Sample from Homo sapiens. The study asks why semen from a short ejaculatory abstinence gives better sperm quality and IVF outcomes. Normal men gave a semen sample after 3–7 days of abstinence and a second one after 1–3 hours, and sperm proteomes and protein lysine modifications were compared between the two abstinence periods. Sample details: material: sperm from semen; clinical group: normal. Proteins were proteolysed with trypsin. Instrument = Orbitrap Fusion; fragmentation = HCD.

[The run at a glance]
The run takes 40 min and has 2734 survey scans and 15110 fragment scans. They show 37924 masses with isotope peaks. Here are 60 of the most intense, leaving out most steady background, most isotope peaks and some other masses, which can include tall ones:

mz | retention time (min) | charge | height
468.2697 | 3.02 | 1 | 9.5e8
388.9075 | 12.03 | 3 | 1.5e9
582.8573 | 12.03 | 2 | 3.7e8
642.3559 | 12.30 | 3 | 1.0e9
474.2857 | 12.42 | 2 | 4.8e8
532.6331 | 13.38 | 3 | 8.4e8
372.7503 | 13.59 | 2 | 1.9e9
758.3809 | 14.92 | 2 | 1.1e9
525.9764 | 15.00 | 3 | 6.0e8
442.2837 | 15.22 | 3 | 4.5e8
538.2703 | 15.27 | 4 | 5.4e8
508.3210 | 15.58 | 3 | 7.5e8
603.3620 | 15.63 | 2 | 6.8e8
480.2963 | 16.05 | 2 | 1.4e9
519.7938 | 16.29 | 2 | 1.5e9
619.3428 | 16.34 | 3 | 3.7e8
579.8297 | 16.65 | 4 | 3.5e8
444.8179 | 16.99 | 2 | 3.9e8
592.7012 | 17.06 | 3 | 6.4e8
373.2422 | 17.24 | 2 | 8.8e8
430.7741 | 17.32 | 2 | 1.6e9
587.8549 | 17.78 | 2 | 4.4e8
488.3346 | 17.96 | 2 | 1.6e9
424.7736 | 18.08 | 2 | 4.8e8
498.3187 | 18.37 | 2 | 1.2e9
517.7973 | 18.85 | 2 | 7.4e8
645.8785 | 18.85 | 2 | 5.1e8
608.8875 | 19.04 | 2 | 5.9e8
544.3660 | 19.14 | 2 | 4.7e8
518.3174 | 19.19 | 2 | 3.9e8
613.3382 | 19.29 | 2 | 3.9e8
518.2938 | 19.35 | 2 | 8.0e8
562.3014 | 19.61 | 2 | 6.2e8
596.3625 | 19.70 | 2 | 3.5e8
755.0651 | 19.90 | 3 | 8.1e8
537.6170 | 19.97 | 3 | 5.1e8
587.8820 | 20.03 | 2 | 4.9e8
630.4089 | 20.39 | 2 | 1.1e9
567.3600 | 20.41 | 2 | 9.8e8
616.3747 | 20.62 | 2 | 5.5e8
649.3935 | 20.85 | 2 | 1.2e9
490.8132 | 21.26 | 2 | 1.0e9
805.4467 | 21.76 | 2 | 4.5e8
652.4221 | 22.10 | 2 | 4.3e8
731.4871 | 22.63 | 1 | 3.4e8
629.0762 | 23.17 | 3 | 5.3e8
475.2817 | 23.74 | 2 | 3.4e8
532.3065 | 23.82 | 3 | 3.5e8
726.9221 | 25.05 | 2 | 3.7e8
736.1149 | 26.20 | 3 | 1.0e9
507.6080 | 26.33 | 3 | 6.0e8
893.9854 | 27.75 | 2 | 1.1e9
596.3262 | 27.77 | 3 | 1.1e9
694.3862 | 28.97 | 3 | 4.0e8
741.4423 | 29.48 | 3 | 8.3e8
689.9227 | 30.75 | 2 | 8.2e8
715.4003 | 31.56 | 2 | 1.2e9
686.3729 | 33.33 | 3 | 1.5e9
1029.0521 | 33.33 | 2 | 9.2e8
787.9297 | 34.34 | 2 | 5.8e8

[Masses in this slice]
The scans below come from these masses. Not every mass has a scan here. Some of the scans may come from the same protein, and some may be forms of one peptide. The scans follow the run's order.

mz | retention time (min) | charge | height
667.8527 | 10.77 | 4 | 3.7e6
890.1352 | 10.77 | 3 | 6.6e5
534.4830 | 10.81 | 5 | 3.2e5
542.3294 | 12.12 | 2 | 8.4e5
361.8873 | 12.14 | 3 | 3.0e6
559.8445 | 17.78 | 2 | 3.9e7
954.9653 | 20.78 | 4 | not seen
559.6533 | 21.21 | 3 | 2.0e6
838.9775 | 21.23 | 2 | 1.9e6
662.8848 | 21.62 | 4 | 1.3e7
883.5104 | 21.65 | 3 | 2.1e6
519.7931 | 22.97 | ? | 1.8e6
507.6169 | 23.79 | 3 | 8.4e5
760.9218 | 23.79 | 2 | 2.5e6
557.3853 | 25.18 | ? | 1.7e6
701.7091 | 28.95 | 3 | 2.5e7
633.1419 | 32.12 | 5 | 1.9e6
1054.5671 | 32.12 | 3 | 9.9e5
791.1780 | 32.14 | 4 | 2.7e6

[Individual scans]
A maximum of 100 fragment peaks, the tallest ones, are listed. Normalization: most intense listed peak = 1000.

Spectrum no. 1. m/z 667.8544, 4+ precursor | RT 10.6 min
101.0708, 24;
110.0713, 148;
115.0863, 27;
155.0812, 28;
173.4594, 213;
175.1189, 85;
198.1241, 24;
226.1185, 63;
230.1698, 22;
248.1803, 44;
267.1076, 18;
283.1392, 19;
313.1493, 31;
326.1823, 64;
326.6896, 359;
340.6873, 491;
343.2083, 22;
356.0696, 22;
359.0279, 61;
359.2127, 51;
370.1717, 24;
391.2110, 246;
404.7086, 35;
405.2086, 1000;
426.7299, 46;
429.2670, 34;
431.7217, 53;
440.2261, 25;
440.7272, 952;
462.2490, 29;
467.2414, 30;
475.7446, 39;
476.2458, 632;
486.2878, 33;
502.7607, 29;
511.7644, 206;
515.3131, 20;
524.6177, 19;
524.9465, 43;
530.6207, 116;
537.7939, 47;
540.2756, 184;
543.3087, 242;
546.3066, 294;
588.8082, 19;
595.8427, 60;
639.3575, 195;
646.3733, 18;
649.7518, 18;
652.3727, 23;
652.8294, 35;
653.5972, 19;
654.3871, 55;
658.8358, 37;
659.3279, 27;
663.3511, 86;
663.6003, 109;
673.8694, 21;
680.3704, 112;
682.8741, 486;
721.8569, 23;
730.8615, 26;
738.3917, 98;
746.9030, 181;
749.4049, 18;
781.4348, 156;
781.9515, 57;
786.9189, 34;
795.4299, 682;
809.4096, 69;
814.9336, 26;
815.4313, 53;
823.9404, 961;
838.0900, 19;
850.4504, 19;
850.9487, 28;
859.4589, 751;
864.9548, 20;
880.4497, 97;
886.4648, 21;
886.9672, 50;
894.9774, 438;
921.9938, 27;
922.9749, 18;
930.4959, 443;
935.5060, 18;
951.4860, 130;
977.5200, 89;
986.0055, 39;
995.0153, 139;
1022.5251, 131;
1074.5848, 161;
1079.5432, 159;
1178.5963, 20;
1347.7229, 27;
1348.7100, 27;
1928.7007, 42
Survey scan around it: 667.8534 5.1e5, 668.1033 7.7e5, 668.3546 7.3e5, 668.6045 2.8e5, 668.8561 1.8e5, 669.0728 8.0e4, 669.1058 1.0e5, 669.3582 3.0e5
Putative IDs: {"[+229.1629]-AQGGHEAAAGPQSSVPGRPAQAAPAR": "99%"}
Annotated peaks:
| m/z | ion |
|---|---|
| 175.12 | y1 |
| 343.21 | y3 |
| 781.43 | y8 |
| 546.31 | y11^2+ |
| 595.84 | y12^2+ |
| 639.36 | y13^2+ |
| 682.87 | y14^2+ |
| 746.90 | y15^2+ |
| 795.43 | y16^2+ |
| 530.62 | y16^3+ |
| 823.94 | y17^2+ |
| 859.46 | y18^2+ |
| 894.98 | y19^2+ |
| 930.50 | y20^2+ |
| 995.02 | y21^2+ |
| 429.27 | b2 |
| 486.29 | b3 |
| 543.31 | b4 |
| 680.37 | b5 |
| 340.69 | b5^2+ |
| 809.41 | b6 |
| 405.21 | b6^2+ |
| 880.45 | b7 |
| 440.73 | b7^2+ |
| 951.49 | b8 |
| 476.25 | b8^2+ |
| 1022.53 | b9 |
| 511.76 | b9^2+ |
| 1079.54 | b10 |
| 540.28 | b10^2+ |
| 652.83 | b12^2+ |
| 326.18 | y3-17 |
| 977.52 | y10-17 |
| 1074.58 | y11-17 |
| 537.79 | y11-17^2+ |
| 1347.72 | y14-17 |
| 673.87 | y14-18^2+ |
| 738.39 | y15-17^2+ |
| 786.92 | y16-17^2+ |
| 814.93 | y17-18^2+ |
| 815.43 | y17-17^2+ |
| 850.45 | y18-18^2+ |
| 850.95 | y18-17^2+ |
| 886.46 | y19-17^2+ |
| 986.01 | y21-18^2+ |
| 431.72 | b7-18^2+ |
| 467.24 | b8-18^2+ |
| 502.76 | b9-18^2+ |
| 730.86 | b14-18^2+ |
| 515.31 | a4 |
| 652.37 | a5 |
| 663.35 | prec-18^4+ |
| 663.60 | prec-17^4+ |
| 155.08 | internal GP |
| 198.12 | internal PQ-28 |
| 226.12 | internal PQ |
| 267.11 | internal HE |
| 283.14 | internal GPQ |
| 313.15 | internal PQS |
| 370.17 | internal GPQS |
| 101.07 | Imm-Q |
| 110.07 | Imm-H |
| 230.17 | intact tag |

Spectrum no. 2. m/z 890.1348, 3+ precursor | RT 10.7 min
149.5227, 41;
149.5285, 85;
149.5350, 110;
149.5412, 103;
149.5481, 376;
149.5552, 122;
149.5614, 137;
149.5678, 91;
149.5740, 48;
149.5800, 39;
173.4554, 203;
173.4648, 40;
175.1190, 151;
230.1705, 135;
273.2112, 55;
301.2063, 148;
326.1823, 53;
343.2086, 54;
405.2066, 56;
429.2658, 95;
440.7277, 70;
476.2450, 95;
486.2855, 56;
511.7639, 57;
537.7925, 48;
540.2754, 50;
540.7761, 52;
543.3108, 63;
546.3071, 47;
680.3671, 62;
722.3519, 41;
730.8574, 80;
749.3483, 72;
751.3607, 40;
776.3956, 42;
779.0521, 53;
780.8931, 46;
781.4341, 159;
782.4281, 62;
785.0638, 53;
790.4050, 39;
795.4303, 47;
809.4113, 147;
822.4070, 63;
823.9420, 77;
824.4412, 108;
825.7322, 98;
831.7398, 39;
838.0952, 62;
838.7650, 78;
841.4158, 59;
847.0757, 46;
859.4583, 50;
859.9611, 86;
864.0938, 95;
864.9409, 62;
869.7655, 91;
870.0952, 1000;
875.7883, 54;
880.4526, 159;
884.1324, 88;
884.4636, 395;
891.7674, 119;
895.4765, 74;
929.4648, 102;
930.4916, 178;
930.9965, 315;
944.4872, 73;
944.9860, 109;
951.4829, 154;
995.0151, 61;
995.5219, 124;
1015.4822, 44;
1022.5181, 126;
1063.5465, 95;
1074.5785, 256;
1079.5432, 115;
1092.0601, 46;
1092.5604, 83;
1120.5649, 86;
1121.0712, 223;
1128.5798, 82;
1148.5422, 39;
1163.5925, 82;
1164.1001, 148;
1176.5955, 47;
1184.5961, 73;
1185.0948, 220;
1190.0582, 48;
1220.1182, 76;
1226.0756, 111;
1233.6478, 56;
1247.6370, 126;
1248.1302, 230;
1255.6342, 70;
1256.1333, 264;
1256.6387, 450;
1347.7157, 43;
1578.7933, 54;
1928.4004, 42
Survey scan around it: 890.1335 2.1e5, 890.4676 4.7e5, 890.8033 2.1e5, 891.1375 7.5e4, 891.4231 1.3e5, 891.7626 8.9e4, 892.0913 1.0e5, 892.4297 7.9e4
The same neutral mass as scan 1, in a different charge state and at about the same time. The peaks in common include that scan's y3, y8, y11^2+, y16^2+, y17^2+, y18^2+, y20^2+ and y21^2+.
Putative IDs: {"[+229.1629]-AQGGHEAAAGPQSSVPGRPAQAAPAR": "99%"}
Annotated peaks:
| m/z | ion |
|---|---|
| 175.12 | y1 |
| 343.21 | y3 |
| 781.43 | y8 |
| 546.31 | y11^2+ |
| 795.43 | y16^2+ |
| 823.94 | y17^2+ |
| 859.46 | y18^2+ |
| 930.49 | y20^2+ |
| 995.02 | y21^2+ |
| 1063.55 | y22^2+ |
| 1092.06 | y23^2+ |
| 1120.56 | y24^2+ |
| 1184.60 | y25^2+ |
| 301.21 | b1 |
| 429.27 | b2 |
| 486.29 | b3 |
| 543.31 | b4 |
| 680.37 | b5 |
| 809.41 | b6 |
| 405.21 | b6^2+ |
| 880.45 | b7 |
| 440.73 | b7^2+ |
| 951.48 | b8 |
| 476.25 | b8^2+ |
| 1022.52 | b9 |
| 511.76 | b9^2+ |
| 1079.54 | b10 |
| 540.28 | b10^2+ |
| 1176.60 | b11 |
| 944.49 | b18^2+ |
| 1092.56 | b21^2+ |
| 1163.59 | b23^2+ |
| 1247.64 | b25^2+ |
| 326.18 | y3-17 |
| 1074.58 | y11-17 |
| 537.79 | y11-17^2+ |
| 1347.72 | y14-17 |
| 730.86 | b14-18^2+ |
| 273.21 | a1 |
| 884.13 | prec-18^3+ |
| 884.46 | prec-17^3+ |
| 230.17 | intact tag |
| 540.78 | b10^2+ isotope |
| 824.44 | y17^2+ isotope |
| 859.96 | y18^2+ isotope |
| 931.00 | y20^2+ isotope |
| 944.99 | b18^2+ isotope |
| 995.52 | y21^2+ isotope |
| 1121.07 | y24^2+ isotope |
| 1164.10 | b23^2+ isotope |
| 1248.13 | b25^2+ isotope |

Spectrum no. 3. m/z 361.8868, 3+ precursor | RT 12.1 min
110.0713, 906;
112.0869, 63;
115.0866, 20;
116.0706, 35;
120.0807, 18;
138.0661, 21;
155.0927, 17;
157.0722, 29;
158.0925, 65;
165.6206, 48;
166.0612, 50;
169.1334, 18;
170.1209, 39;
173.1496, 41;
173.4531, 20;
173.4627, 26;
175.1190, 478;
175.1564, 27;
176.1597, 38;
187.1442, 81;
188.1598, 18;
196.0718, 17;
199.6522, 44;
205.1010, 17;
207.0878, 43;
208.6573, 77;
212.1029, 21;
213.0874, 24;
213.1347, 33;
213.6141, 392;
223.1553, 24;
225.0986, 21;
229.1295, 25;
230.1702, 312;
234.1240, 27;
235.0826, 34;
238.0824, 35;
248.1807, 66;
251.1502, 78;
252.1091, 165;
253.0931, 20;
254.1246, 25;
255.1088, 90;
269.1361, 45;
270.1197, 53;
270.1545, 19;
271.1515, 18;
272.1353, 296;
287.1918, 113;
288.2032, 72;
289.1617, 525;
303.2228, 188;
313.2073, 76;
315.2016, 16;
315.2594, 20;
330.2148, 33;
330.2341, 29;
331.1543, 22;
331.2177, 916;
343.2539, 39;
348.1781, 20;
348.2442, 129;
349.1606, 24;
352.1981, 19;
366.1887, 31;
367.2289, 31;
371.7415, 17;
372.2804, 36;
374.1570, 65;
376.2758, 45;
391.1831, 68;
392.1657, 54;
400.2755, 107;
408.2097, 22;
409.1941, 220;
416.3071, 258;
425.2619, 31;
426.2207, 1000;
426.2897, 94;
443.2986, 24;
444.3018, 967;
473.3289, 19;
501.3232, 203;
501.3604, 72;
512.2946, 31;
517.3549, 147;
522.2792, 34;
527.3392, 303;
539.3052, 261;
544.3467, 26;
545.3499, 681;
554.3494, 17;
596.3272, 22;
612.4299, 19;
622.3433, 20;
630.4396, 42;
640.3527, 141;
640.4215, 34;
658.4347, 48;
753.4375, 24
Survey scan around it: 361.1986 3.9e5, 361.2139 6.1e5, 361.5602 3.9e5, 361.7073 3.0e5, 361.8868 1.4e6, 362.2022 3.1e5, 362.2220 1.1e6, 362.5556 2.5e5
Putative IDs: {"[+229.1629]-TITIHNR": "99%"}
Annotated peaks:
| m/z | ion |
|---|---|
| 175.12 | y1 |
| 289.16 | y2 |
| 426.22 | y3 |
| 213.61 | y3^2+ |
| 539.31 | y4 |
| 270.15 | y4^2+ |
| 640.35 | y5 |
| 753.44 | y6 |
| 331.22 | b1 |
| 444.30 | b2 |
| 545.35 | b3 |
| 658.43 | b4 |
| 158.09 | y1-17 |
| 271.15 | y2-18 |
| 272.14 | y2-17 |
| 408.21 | y3-18 |
| 409.19 | y3-17 |
| 205.10 | y3-17^2+ |
| 522.28 | y4-17 |
| 622.34 | y5-18 |
| 426.29 | b2-18 |
| 527.34 | b3-18 |
| 640.42 | b4-18 |
| 303.22 | a1 |
| 416.31 | a2 |
| 517.35 | a3 |
| 630.44 | a4 |
| 223.16 | internal IH-28 |
| 251.15 | internal IH |
| 252.11 | internal HN |
| 352.20 | internal TIH |
| 110.07 | Imm-H |
| 112.09 | Imm-R-17 |
| 230.17 | intact tag |

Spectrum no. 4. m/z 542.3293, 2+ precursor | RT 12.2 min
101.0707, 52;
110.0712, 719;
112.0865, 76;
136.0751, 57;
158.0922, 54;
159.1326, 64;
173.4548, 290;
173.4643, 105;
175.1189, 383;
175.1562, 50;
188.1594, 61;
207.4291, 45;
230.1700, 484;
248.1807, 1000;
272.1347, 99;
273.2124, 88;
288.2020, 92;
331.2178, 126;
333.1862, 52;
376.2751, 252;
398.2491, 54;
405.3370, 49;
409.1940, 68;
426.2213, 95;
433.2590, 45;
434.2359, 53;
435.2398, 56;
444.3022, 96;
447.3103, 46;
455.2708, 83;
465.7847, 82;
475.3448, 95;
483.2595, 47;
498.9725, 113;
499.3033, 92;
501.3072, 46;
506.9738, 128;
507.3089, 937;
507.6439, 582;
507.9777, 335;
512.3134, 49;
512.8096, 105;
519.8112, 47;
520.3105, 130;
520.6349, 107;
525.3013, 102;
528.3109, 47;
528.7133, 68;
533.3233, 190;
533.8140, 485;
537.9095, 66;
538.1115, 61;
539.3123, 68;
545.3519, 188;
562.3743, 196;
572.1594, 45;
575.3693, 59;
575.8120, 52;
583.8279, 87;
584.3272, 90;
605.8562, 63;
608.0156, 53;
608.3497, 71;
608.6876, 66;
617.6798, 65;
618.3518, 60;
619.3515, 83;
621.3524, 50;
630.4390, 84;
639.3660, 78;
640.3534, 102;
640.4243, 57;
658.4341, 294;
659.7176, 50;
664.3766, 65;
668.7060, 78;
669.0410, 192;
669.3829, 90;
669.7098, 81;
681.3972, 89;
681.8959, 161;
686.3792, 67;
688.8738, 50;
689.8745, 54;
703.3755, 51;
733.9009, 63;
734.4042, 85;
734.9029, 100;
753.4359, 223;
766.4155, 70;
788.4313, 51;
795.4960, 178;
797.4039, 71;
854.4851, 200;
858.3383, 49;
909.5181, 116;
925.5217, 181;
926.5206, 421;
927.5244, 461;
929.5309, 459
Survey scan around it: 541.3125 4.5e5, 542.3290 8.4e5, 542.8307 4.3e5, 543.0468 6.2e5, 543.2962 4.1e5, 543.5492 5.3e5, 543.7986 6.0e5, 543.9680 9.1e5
Same neutral mass as scan 3, at another charge and at about the same time. Recurring here: that scan's b1, b2, b3, b4, y1, y3, y5 and y6.
Putative IDs: {"[+229.1629]-TITIHNR": "99%"}
Annotated peaks:
| m/z | ion |
|---|---|
| 175.12 | y1 |
| 426.22 | y3 |
| 640.35 | y5 |
| 753.44 | y6 |
| 331.22 | b1 |
| 444.30 | b2 |
| 545.35 | b3 |
| 658.43 | b4 |
| 795.50 | b5 |
| 398.25 | b5^2+ |
| 455.27 | b6^2+ |
| 158.09 | y1-17 |
| 272.13 | y2-17 |
| 409.19 | y3-17 |
| 640.42 | b4-18 |
| 630.44 | a4 |
| 533.32 | prec-18^2+ |
| 533.81 | prec-17^2+ |
| 110.07 | Imm-H |
| 112.09 | Imm-R-17 |
| 230.17 | intact tag |

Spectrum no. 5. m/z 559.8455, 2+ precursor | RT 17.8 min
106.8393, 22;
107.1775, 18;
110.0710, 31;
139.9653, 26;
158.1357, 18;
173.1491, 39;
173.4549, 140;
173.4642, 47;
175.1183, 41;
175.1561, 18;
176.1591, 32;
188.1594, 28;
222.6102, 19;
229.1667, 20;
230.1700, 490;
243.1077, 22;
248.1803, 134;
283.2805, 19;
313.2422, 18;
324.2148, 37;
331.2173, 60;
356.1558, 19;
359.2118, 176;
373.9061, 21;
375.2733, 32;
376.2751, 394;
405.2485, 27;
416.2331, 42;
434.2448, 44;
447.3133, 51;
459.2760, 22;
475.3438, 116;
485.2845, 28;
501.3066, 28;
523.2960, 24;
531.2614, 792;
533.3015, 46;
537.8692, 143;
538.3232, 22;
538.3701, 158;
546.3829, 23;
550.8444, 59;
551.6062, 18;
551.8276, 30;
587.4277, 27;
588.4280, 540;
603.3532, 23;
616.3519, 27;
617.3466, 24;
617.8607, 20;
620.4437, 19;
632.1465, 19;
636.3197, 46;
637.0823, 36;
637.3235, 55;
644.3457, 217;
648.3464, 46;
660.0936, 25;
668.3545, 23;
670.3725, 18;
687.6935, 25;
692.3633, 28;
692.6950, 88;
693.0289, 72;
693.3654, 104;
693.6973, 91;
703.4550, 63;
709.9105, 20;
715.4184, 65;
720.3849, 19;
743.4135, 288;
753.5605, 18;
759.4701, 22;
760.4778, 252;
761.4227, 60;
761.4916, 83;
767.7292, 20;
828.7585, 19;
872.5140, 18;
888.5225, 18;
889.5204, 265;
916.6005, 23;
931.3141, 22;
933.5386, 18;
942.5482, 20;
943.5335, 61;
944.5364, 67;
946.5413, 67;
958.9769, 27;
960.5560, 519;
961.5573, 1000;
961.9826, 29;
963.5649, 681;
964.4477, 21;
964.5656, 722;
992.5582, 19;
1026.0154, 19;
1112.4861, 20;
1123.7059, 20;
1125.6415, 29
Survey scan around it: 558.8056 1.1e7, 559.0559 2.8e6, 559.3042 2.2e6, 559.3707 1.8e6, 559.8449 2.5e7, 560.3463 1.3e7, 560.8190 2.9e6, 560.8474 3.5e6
Putative IDs: unidentified

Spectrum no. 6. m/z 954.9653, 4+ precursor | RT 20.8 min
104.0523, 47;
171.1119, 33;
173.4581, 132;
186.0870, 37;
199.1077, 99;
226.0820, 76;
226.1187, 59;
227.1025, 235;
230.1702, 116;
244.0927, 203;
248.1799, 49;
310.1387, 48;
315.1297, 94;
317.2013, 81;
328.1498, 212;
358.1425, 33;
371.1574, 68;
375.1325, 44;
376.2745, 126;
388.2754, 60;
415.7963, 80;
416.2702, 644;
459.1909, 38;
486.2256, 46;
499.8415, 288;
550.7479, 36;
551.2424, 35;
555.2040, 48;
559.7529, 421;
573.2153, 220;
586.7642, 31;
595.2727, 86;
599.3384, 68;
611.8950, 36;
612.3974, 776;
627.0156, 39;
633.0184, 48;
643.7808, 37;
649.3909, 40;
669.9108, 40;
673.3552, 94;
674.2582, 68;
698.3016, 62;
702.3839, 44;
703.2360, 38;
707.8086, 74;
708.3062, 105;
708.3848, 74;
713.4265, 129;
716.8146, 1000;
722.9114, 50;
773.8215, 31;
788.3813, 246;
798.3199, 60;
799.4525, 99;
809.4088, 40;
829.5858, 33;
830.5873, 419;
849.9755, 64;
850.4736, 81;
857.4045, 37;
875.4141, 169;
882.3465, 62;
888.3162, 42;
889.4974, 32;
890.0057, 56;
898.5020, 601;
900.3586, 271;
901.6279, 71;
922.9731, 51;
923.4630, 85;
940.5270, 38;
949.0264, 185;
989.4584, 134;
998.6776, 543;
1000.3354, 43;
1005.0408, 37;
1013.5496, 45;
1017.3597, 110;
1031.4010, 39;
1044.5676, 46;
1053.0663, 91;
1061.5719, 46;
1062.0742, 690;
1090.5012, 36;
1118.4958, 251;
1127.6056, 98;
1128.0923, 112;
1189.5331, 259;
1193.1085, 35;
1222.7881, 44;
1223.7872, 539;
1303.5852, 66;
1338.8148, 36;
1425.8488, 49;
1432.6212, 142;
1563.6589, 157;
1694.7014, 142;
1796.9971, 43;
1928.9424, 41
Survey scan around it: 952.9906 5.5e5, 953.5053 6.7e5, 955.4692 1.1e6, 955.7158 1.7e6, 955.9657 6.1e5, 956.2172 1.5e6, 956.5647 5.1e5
Putative IDs: {"[+229.1629]-SVPC[+57.0215]DSNEANEMMPETPTGDSDPQPAPK[+229.1629]K[+229.1629]": "99%"}
Annotated peaks:
| m/z | ion |
|---|---|
| 376.27 | y1 |
| 830.59 | y3 |
| 415.80 | y3^2+ |
| 901.63 | y4 |
| 998.68 | y5 |
| 499.84 | y5^2+ |
| 1223.79 | y7 |
| 612.40 | y7^2+ |
| 1338.81 | y8 |
| 669.91 | y8^2+ |
| 1425.85 | y9 |
| 713.43 | y9^2+ |
| 799.45 | y11^2+ |
| 849.98 | y12^2+ |
| 898.50 | y13^2+ |
| 599.34 | y13^3+ |
| 949.03 | y14^2+ |
| 633.02 | y14^3+ |
| 1013.55 | y15^2+ |
| 1062.07 | y16^2+ |
| 708.38 | y16^3+ |
| 1193.11 | y18^2+ |
| 317.20 | b1 |
| 416.27 | b2 |
| 673.36 | b4 |
| 788.38 | b5 |
| 875.41 | b6 |
| 989.46 | b7 |
| 1118.50 | b8 |
| 1189.53 | b9 |
| 1303.59 | b10 |
| 1432.62 | b11 |
| 1563.66 | b12 |
| 1694.70 | b13 |
| 889.50 | y13-18^2+ |
| 1005.04 | y15-17^2+ |
| 1053.07 | y16-18^2+ |
| 857.40 | b6-18 |
| 388.28 | a2 |
| 1090.50 | a8 |
| 171.11 | internal TP-28 |
| 186.09 | internal AN |
| 199.11 | internal TP |
| 226.08 | internal NE-18 |
| 226.12 | internal PQ |
| 227.10 | internal PE |
| 244.09 | internal NE |
| 310.14 | internal PET-18 |
| 315.13 | internal NEA |
| 328.15 | internal PET |
| 358.14 | internal MPE |
| 371.16 | internal PTGD |
| 375.13 | internal NEM |
| 459.19 | internal MPET |
| 573.22 | internal PTGDSD |
| 703.24 | internal PC[+57.0215]DSNE |
| 104.05 | Imm-M |
| 230.17 | intact tag |
| 850.47 | y12^2+ isotope |
| 890.01 | y13-18^2+ isotope |

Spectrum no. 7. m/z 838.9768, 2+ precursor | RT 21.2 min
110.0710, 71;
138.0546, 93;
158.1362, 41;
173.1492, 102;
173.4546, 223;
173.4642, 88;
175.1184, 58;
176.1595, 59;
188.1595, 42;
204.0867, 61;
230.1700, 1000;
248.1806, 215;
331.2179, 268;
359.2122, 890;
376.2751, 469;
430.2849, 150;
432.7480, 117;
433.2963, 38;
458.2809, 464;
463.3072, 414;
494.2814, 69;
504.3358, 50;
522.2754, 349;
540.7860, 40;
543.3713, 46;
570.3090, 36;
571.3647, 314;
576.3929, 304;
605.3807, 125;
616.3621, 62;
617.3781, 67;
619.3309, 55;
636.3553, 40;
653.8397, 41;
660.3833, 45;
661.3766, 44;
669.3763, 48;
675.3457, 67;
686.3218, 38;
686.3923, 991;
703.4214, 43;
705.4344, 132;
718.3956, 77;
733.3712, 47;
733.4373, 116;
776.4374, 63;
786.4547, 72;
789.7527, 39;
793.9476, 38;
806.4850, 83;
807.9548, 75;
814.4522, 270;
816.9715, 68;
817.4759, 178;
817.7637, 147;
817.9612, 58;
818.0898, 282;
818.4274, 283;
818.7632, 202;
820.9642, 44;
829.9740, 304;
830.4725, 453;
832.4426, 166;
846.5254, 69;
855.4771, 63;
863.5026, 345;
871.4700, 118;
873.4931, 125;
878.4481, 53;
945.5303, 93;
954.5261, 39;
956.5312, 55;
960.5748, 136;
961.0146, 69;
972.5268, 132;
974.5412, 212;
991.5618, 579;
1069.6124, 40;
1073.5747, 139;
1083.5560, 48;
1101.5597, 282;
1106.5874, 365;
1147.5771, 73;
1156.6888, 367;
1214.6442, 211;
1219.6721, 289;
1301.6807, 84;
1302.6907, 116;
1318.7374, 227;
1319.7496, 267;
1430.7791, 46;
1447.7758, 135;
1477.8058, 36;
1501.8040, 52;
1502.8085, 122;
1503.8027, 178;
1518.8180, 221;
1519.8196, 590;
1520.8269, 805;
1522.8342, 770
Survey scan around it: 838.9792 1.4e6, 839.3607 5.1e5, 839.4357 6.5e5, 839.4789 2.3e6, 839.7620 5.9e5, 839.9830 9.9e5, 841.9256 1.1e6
Putative IDs: {"[+229.1629]-EVLDQGTEISK[+229.1629]": "99%"}
Annotated peaks:
| m/z | ion |
|---|---|
| 376.28 | y1 |
| 463.31 | y2 |
| 576.39 | y3 |
| 705.43 | y4 |
| 806.49 | y5 |
| 863.50 | y6 |
| 991.56 | y7 |
| 1106.59 | y8 |
| 1219.67 | y9 |
| 1318.74 | y10 |
| 359.21 | b1 |
| 458.28 | b2 |
| 571.36 | b3 |
| 686.39 | b4 |
| 814.45 | b5 |
| 871.47 | b6 |
| 972.53 | b7 |
| 1101.56 | b8 |
| 1214.64 | b9 |
| 1301.68 | b10 |
| 974.54 | y7-17 |
| 1083.56 | b8-18 |
| 331.22 | a1 |
| 430.28 | a2 |
| 543.37 | a3 |
| 786.45 | a5 |
| 829.97 | prec-18^2+ |
| 230.17 | intact tag |
| 830.47 | prec-18^2+ isotope |
| 1302.69 | b10 isotope |
| 1319.75 | y10 isotope |

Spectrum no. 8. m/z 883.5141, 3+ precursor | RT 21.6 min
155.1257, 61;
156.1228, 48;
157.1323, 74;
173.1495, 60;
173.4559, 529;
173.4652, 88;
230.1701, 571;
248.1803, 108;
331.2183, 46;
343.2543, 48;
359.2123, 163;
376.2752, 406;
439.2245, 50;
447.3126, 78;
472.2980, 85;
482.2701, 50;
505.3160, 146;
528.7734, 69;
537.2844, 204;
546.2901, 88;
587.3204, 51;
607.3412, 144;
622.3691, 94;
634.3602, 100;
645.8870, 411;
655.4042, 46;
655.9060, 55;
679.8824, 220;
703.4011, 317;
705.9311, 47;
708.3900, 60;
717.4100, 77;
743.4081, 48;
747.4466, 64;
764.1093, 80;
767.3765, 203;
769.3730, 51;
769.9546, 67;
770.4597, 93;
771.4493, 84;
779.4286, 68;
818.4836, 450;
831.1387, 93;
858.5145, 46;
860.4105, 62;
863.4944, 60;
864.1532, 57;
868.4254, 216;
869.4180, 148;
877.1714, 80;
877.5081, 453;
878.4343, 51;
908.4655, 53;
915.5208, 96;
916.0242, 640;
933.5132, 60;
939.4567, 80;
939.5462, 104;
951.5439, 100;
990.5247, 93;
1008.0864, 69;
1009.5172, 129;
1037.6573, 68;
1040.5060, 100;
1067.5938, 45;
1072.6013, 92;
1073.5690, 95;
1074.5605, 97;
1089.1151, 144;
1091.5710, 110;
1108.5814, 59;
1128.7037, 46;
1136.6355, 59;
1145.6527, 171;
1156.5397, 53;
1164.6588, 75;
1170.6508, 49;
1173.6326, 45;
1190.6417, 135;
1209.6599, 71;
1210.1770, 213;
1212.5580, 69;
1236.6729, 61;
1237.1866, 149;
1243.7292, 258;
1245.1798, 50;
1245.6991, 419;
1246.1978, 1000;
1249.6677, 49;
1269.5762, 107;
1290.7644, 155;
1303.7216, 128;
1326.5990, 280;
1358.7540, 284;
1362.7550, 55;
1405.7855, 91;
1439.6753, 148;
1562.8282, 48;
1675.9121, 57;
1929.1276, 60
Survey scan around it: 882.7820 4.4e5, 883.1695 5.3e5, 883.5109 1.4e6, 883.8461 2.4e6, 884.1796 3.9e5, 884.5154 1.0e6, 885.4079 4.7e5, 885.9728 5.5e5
Putative IDs: {"[+229.1629]-ELGLEK[+229.1629]DDK[+229.1629]DAIEEK[+229.1629]": "99%"}
Annotated peaks:
| m/z | ion |
|---|---|
| 376.28 | y1 |
| 505.32 | y2 |
| 634.36 | y3 |
| 747.45 | y4 |
| 818.48 | y5 |
| 933.51 | y6 |
| 1290.76 | y7 |
| 645.89 | y7^2+ |
| 1405.79 | y8 |
| 703.40 | y8^2+ |
| 939.55 | y10^2+ |
| 1089.12 | y13^2+ |
| 1145.65 | y14^2+ |
| 764.11 | y14^3+ |
| 359.21 | b1 |
| 472.30 | b2 |
| 771.45 | b5 |
| 1128.70 | b6 |
| 1243.73 | b7 |
| 622.37 | b7^2+ |
| 1358.75 | b8 |
| 679.88 | b8^2+ |
| 858.51 | b9^2+ |
| 916.02 | b10^2+ |
| 951.54 | b11^2+ |
| 1008.09 | b12^2+ |
| 1072.60 | b13^2+ |
| 331.22 | a1 |
| 877.51 | prec-18^3+ |
| 230.17 | intact tag |

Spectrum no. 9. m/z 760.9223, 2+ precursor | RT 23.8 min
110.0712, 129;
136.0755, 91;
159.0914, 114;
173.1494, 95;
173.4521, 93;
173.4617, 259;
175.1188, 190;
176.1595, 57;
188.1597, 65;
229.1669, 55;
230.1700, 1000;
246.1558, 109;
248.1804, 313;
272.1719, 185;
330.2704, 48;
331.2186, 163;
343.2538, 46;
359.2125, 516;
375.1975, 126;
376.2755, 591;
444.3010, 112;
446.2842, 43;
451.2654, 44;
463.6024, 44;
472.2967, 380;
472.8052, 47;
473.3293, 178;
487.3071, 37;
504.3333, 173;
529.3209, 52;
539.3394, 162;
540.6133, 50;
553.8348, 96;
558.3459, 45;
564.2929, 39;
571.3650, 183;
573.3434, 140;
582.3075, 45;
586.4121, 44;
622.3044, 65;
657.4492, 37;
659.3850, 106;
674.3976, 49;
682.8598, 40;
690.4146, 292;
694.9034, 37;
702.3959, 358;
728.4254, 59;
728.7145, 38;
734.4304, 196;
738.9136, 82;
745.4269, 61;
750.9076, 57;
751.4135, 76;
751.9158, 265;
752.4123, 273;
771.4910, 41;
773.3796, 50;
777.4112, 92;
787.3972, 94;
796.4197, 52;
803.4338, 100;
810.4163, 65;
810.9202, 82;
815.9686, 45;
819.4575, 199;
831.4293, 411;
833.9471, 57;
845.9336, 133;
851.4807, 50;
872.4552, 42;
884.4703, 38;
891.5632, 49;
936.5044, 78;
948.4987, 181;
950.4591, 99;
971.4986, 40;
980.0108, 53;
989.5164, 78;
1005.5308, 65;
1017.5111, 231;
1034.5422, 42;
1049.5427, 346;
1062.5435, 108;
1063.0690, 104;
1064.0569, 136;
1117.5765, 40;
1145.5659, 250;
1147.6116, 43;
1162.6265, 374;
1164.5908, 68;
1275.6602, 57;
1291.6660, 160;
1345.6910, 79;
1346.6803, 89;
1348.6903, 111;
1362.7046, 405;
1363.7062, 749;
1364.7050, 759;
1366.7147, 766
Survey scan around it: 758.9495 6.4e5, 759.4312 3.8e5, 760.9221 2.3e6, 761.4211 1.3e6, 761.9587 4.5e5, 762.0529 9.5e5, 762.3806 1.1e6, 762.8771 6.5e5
Putative IDs: {"[+229.1629]-ELTEEWQK[+229.1629]": "99%"}
Annotated peaks:
| m/z | ion |
|---|---|
| 376.28 | y1 |
| 504.33 | y2 |
| 690.41 | y3 |
| 819.46 | y4 |
| 948.50 | y5 |
| 1049.54 | y6 |
| 1162.63 | y7 |
| 359.21 | b1 |
| 472.30 | b2 |
| 573.34 | b3 |
| 831.43 | b5 |
| 1017.51 | b6 |
| 1145.57 | b7 |
| 487.31 | y2-17 |
| 331.22 | a1 |
| 444.30 | a2 |
| 803.43 | a5 |
| 989.52 | a6 |
| 1117.58 | a7 |
| 751.92 | prec-18^2+ |
| 752.41 | prec-17^2+ |
| 159.09 | Imm-W |
| 230.17 | intact tag |

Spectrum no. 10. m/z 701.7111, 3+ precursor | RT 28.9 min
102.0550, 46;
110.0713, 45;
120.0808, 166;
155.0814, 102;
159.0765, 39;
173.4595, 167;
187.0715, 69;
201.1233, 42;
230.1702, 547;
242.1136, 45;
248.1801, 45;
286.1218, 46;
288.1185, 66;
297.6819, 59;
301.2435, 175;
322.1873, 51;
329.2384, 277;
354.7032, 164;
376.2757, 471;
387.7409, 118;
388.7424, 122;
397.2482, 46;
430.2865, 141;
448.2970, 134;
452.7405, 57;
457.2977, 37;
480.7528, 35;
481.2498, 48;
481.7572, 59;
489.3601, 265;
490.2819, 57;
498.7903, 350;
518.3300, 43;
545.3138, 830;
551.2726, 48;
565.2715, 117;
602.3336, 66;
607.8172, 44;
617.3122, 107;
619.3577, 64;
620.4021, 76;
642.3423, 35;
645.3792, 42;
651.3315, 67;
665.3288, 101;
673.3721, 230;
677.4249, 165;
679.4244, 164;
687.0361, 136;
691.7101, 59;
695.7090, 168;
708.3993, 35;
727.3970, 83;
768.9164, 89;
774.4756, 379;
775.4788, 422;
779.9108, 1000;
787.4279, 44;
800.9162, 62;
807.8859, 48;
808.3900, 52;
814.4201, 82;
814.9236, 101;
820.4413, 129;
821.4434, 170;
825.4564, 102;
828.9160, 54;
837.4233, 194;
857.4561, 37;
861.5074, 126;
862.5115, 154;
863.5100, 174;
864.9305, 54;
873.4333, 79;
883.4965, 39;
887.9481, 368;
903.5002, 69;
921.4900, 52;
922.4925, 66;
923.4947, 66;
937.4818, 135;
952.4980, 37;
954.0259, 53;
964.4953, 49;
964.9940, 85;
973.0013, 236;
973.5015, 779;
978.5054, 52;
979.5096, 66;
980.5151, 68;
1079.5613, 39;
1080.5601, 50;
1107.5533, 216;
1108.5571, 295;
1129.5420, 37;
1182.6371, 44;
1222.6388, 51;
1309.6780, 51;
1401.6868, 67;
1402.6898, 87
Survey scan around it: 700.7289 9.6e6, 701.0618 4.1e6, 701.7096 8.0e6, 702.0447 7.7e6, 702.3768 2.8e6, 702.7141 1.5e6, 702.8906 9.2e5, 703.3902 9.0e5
Putative IDs: unknown

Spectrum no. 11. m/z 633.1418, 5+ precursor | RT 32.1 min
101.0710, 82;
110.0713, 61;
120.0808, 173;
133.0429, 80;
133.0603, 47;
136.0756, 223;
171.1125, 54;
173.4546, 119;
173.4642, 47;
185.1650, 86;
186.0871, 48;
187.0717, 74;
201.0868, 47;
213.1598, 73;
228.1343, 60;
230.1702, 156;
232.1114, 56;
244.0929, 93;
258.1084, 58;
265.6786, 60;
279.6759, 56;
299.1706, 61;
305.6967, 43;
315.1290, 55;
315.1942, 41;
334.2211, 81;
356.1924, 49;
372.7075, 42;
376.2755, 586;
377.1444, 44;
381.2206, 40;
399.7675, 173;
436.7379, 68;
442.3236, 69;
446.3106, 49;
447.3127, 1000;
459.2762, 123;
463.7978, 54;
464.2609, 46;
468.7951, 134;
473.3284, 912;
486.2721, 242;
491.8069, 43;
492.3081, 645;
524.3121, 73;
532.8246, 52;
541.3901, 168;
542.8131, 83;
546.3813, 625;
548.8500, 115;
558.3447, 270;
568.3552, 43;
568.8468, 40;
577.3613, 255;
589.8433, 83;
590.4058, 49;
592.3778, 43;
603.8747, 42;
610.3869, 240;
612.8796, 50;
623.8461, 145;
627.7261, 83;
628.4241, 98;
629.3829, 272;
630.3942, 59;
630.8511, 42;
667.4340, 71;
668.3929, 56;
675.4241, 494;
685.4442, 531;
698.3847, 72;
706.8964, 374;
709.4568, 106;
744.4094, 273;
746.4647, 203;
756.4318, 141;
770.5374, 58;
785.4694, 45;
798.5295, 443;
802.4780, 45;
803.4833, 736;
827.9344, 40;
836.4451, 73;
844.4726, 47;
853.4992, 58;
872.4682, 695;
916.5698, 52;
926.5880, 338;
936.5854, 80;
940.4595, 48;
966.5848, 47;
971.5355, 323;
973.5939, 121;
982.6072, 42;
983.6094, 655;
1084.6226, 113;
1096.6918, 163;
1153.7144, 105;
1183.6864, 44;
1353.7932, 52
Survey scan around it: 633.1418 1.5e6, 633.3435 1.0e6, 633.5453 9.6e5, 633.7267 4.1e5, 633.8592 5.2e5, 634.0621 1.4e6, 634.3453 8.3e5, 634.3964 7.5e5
Putative IDs: {"[+229.1629]-QTVADQVLVGSYC[+57.0215]VFSNQGGLVHPK[+229.1629]": "99%"}
Annotated peaks:
| m/z | ion |
|---|---|
| 376.28 | y1 |
| 473.33 | y2 |
| 610.39 | y3 |
| 305.70 | y3^2+ |
| 709.46 | y4 |
| 936.59 | y7 |
| 468.80 | y7^2+ |
| 532.82 | y8^2+ |
| 589.84 | y9^2+ |
| 706.90 | y11^2+ |
| 756.43 | y12^2+ |
| 836.45 | y13^2+ |
| 459.28 | b2 |
| 558.34 | b3 |
| 629.38 | b4 |
| 744.41 | b5 |
| 872.47 | b6 |
| 971.54 | b7 |
| 1084.62 | b8 |
| 1183.69 | b9 |
| 592.38 | y3-18 |
| 524.31 | y8-17^2+ |
| 698.38 | y11-17^2+ |
| 827.93 | y13-17^2+ |
| 844.47 | a6 |
| 228.13 | internal GGL |
| 315.13 | internal ADQ |
| 356.19 | internal QGGL |
| 101.07 | Imm-Q |
| 110.07 | Imm-H |
| 120.08 | Imm-F |
| 133.04 | Imm-C(cam) |
| 136.08 | Imm-Y |
| 230.17 | intact tag |
Likely co-fragmented peptide: [+229.1629]-VLVSGLQGLGAEVAK[+229.1629], 3+, precursor 633.73. Ions: b2 442.32, y2 447.31, b3 541.39, y3 546.38, b4 628.42, y4 675.42, b5 685.44, y5 746.46, b6 798.53, y6 803.48, y7 916.57, b7 926.59, y8 973.59, b8 983.61, b9 1096.69, b10 1153.71, b12 1353.79

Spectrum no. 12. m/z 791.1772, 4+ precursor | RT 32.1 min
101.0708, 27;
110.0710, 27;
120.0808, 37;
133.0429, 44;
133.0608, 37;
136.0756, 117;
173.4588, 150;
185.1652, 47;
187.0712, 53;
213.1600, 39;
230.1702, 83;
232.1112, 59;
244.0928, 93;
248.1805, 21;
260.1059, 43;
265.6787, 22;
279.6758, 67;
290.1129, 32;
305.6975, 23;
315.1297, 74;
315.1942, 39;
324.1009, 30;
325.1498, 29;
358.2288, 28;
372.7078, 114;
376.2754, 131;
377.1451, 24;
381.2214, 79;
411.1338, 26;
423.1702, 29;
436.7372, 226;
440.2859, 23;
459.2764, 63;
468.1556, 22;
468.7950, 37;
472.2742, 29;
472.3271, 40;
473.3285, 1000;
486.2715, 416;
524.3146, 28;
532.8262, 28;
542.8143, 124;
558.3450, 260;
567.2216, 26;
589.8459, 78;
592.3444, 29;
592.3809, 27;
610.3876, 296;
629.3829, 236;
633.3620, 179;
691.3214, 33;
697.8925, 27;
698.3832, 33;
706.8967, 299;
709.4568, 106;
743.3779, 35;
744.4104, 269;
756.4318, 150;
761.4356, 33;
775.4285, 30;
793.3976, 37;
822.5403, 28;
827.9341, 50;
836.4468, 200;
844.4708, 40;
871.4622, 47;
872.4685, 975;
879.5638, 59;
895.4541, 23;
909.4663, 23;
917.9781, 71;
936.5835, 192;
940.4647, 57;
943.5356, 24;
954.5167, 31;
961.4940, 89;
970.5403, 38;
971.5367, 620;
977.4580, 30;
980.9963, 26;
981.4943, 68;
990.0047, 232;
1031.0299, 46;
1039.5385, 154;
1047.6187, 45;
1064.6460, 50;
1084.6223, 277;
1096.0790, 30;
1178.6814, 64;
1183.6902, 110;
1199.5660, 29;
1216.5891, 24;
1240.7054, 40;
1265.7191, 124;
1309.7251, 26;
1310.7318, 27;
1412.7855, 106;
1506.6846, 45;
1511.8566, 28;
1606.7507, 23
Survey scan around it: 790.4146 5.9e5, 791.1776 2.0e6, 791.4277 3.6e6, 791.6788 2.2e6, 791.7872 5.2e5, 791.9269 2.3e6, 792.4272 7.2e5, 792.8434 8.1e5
The same neutral mass as scan 11, at another charge and at about the same time. The peaks in common include scan 11's y4, y7, y7^2+, y8^2+, y9^2+, y11^2+, y12^2+ and y13^2+.
Putative IDs: {"[+229.1629]-QTVADQVLVGSYC[+57.0215]VFSNQGGLVHPK[+229.1629]": "99%"}
Annotated peaks:
| m/z | ion |
|---|---|
| 376.28 | y1 |
| 473.33 | y2 |
| 610.39 | y3 |
| 305.70 | y3^2+ |
| 709.46 | y4 |
| 822.54 | y5 |
| 879.56 | y6 |
| 440.29 | y6^2+ |
| 936.58 | y7 |
| 468.80 | y7^2+ |
| 1064.65 | y8 |
| 532.83 | y8^2+ |
| 1178.68 | y9 |
| 589.85 | y9^2+ |
| 1265.72 | y10 |
| 633.36 | y10^2+ |
| 1412.79 | y11 |
| 706.90 | y11^2+ |
| 1511.86 | y12 |
| 756.43 | y12^2+ |
| 836.45 | y13^2+ |
| 917.98 | y14^2+ |
| 961.49 | y15^2+ |
| 990.00 | y16^2+ |
| 1039.54 | y17^2+ |
| 1096.08 | y18^2+ |
| 358.23 | b1 |
| 459.28 | b2 |
| 558.35 | b3 |
| 629.38 | b4 |
| 744.41 | b5 |
| 872.47 | b6 |
| 971.54 | b7 |
| 1084.62 | b8 |
| 1183.69 | b9 |
| 1240.71 | b10 |
| 592.38 | y3-18 |
| 1047.62 | y8-17 |
| 524.31 | y8-17^2+ |
| 697.89 | y11-18^2+ |
| 698.38 | y11-17^2+ |
| 827.93 | y13-17^2+ |
| 909.47 | y14-17^2+ |
| 981.00 | y16-18^2+ |
| 981.49 | y16-17^2+ |
| 1031.03 | y17-17^2+ |
| 954.52 | b7-17 |
| 1309.73 | b11-18 |
| 844.47 | a6 |
| 943.54 | a7 |
| 185.17 | internal VL-28 |
| 187.07 | internal AD |
| 213.16 | internal VL |
| 232.11 | internal C[+57.0215]V-28 |
| 244.09 | internal DQ |
| 260.11 | internal C[+57.0215]V |
| 315.13 | internal ADQ |
| 324.10 | internal YC[+57.0215] |
| 411.13 | internal SYC[+57.0215] |
| 423.17 | internal YC[+57.0215]V |
| 468.16 | internal GSYC[+57.0215] |
| 101.07 | Imm-Q |
| 110.07 | Imm-H |
| 120.08 | Imm-F |
| 133.04 | Imm-C(cam) |
| 136.08 | Imm-Y |
| 230.17 | intact tag |
| 1310.73 | b11-18 isotope |

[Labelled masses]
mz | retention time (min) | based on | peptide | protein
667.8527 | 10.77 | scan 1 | [+229.1629]-AQGGHEAAAGPQSSVPGRPAQAAPAR | C1orf202
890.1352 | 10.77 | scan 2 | [+229.1629]-AQGGHEAAAGPQSSVPGRPAQAAPAR | C1orf202
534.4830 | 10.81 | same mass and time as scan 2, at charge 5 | [+229.1629]-AQGGHEAAAGPQSSVPGRPAQAAPAR | C1orf202
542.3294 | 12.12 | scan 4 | [+229.1629]-TITIHNR | HYDIN
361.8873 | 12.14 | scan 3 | [+229.1629]-TITIHNR | HYDIN
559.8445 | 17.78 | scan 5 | unassigned | -
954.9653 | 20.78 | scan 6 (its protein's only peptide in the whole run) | [+229.1629]-SVPC[+57.0215]DSNEANEMMPETPTGDSDPQPAPK[+229.1629]K[+229.1629] | SPANXA1 (rests on one peptide)
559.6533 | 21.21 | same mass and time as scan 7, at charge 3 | [+229.1629]-EVLDQGTEISK[+229.1629] | CFAP221
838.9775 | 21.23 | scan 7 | [+229.1629]-EVLDQGTEISK[+229.1629] | CFAP221
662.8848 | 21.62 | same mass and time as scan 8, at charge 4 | [+229.1629]-ELGLEK[+229.1629]DDK[+229.1629]DAIEEK[+229.1629] | LONP1
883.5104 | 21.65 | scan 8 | [+229.1629]-ELGLEK[+229.1629]DDK[+229.1629]DAIEEK[+229.1629] | LONP1
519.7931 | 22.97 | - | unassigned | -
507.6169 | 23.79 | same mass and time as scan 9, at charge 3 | [+229.1629]-ELTEEWQK[+229.1629] | CFAP221
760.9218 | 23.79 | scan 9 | [+229.1629]-ELTEEWQK[+229.1629] | CFAP221
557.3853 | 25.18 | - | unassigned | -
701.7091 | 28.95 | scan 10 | unassigned | -
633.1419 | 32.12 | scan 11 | [+229.1629]-QTVADQVLVGSYC[+57.0215]VFSNQGGLVHPK[+229.1629] | EIF6
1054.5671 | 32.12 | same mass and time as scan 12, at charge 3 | [+229.1629]-QTVADQVLVGSYC[+57.0215]VFSNQGGLVHPK[+229.1629] | EIF6
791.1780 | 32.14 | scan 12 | [+229.1629]-QTVADQVLVGSYC[+57.0215]VFSNQGGLVHPK[+229.1629] | EIF6

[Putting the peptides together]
- Scans 7 and 9: 2 peptides of Cilia- and flagella-associated protein 221 (CFAP221, Q4G0U5). These scans cover residues 341-351 and 394-401 of its 840 residues.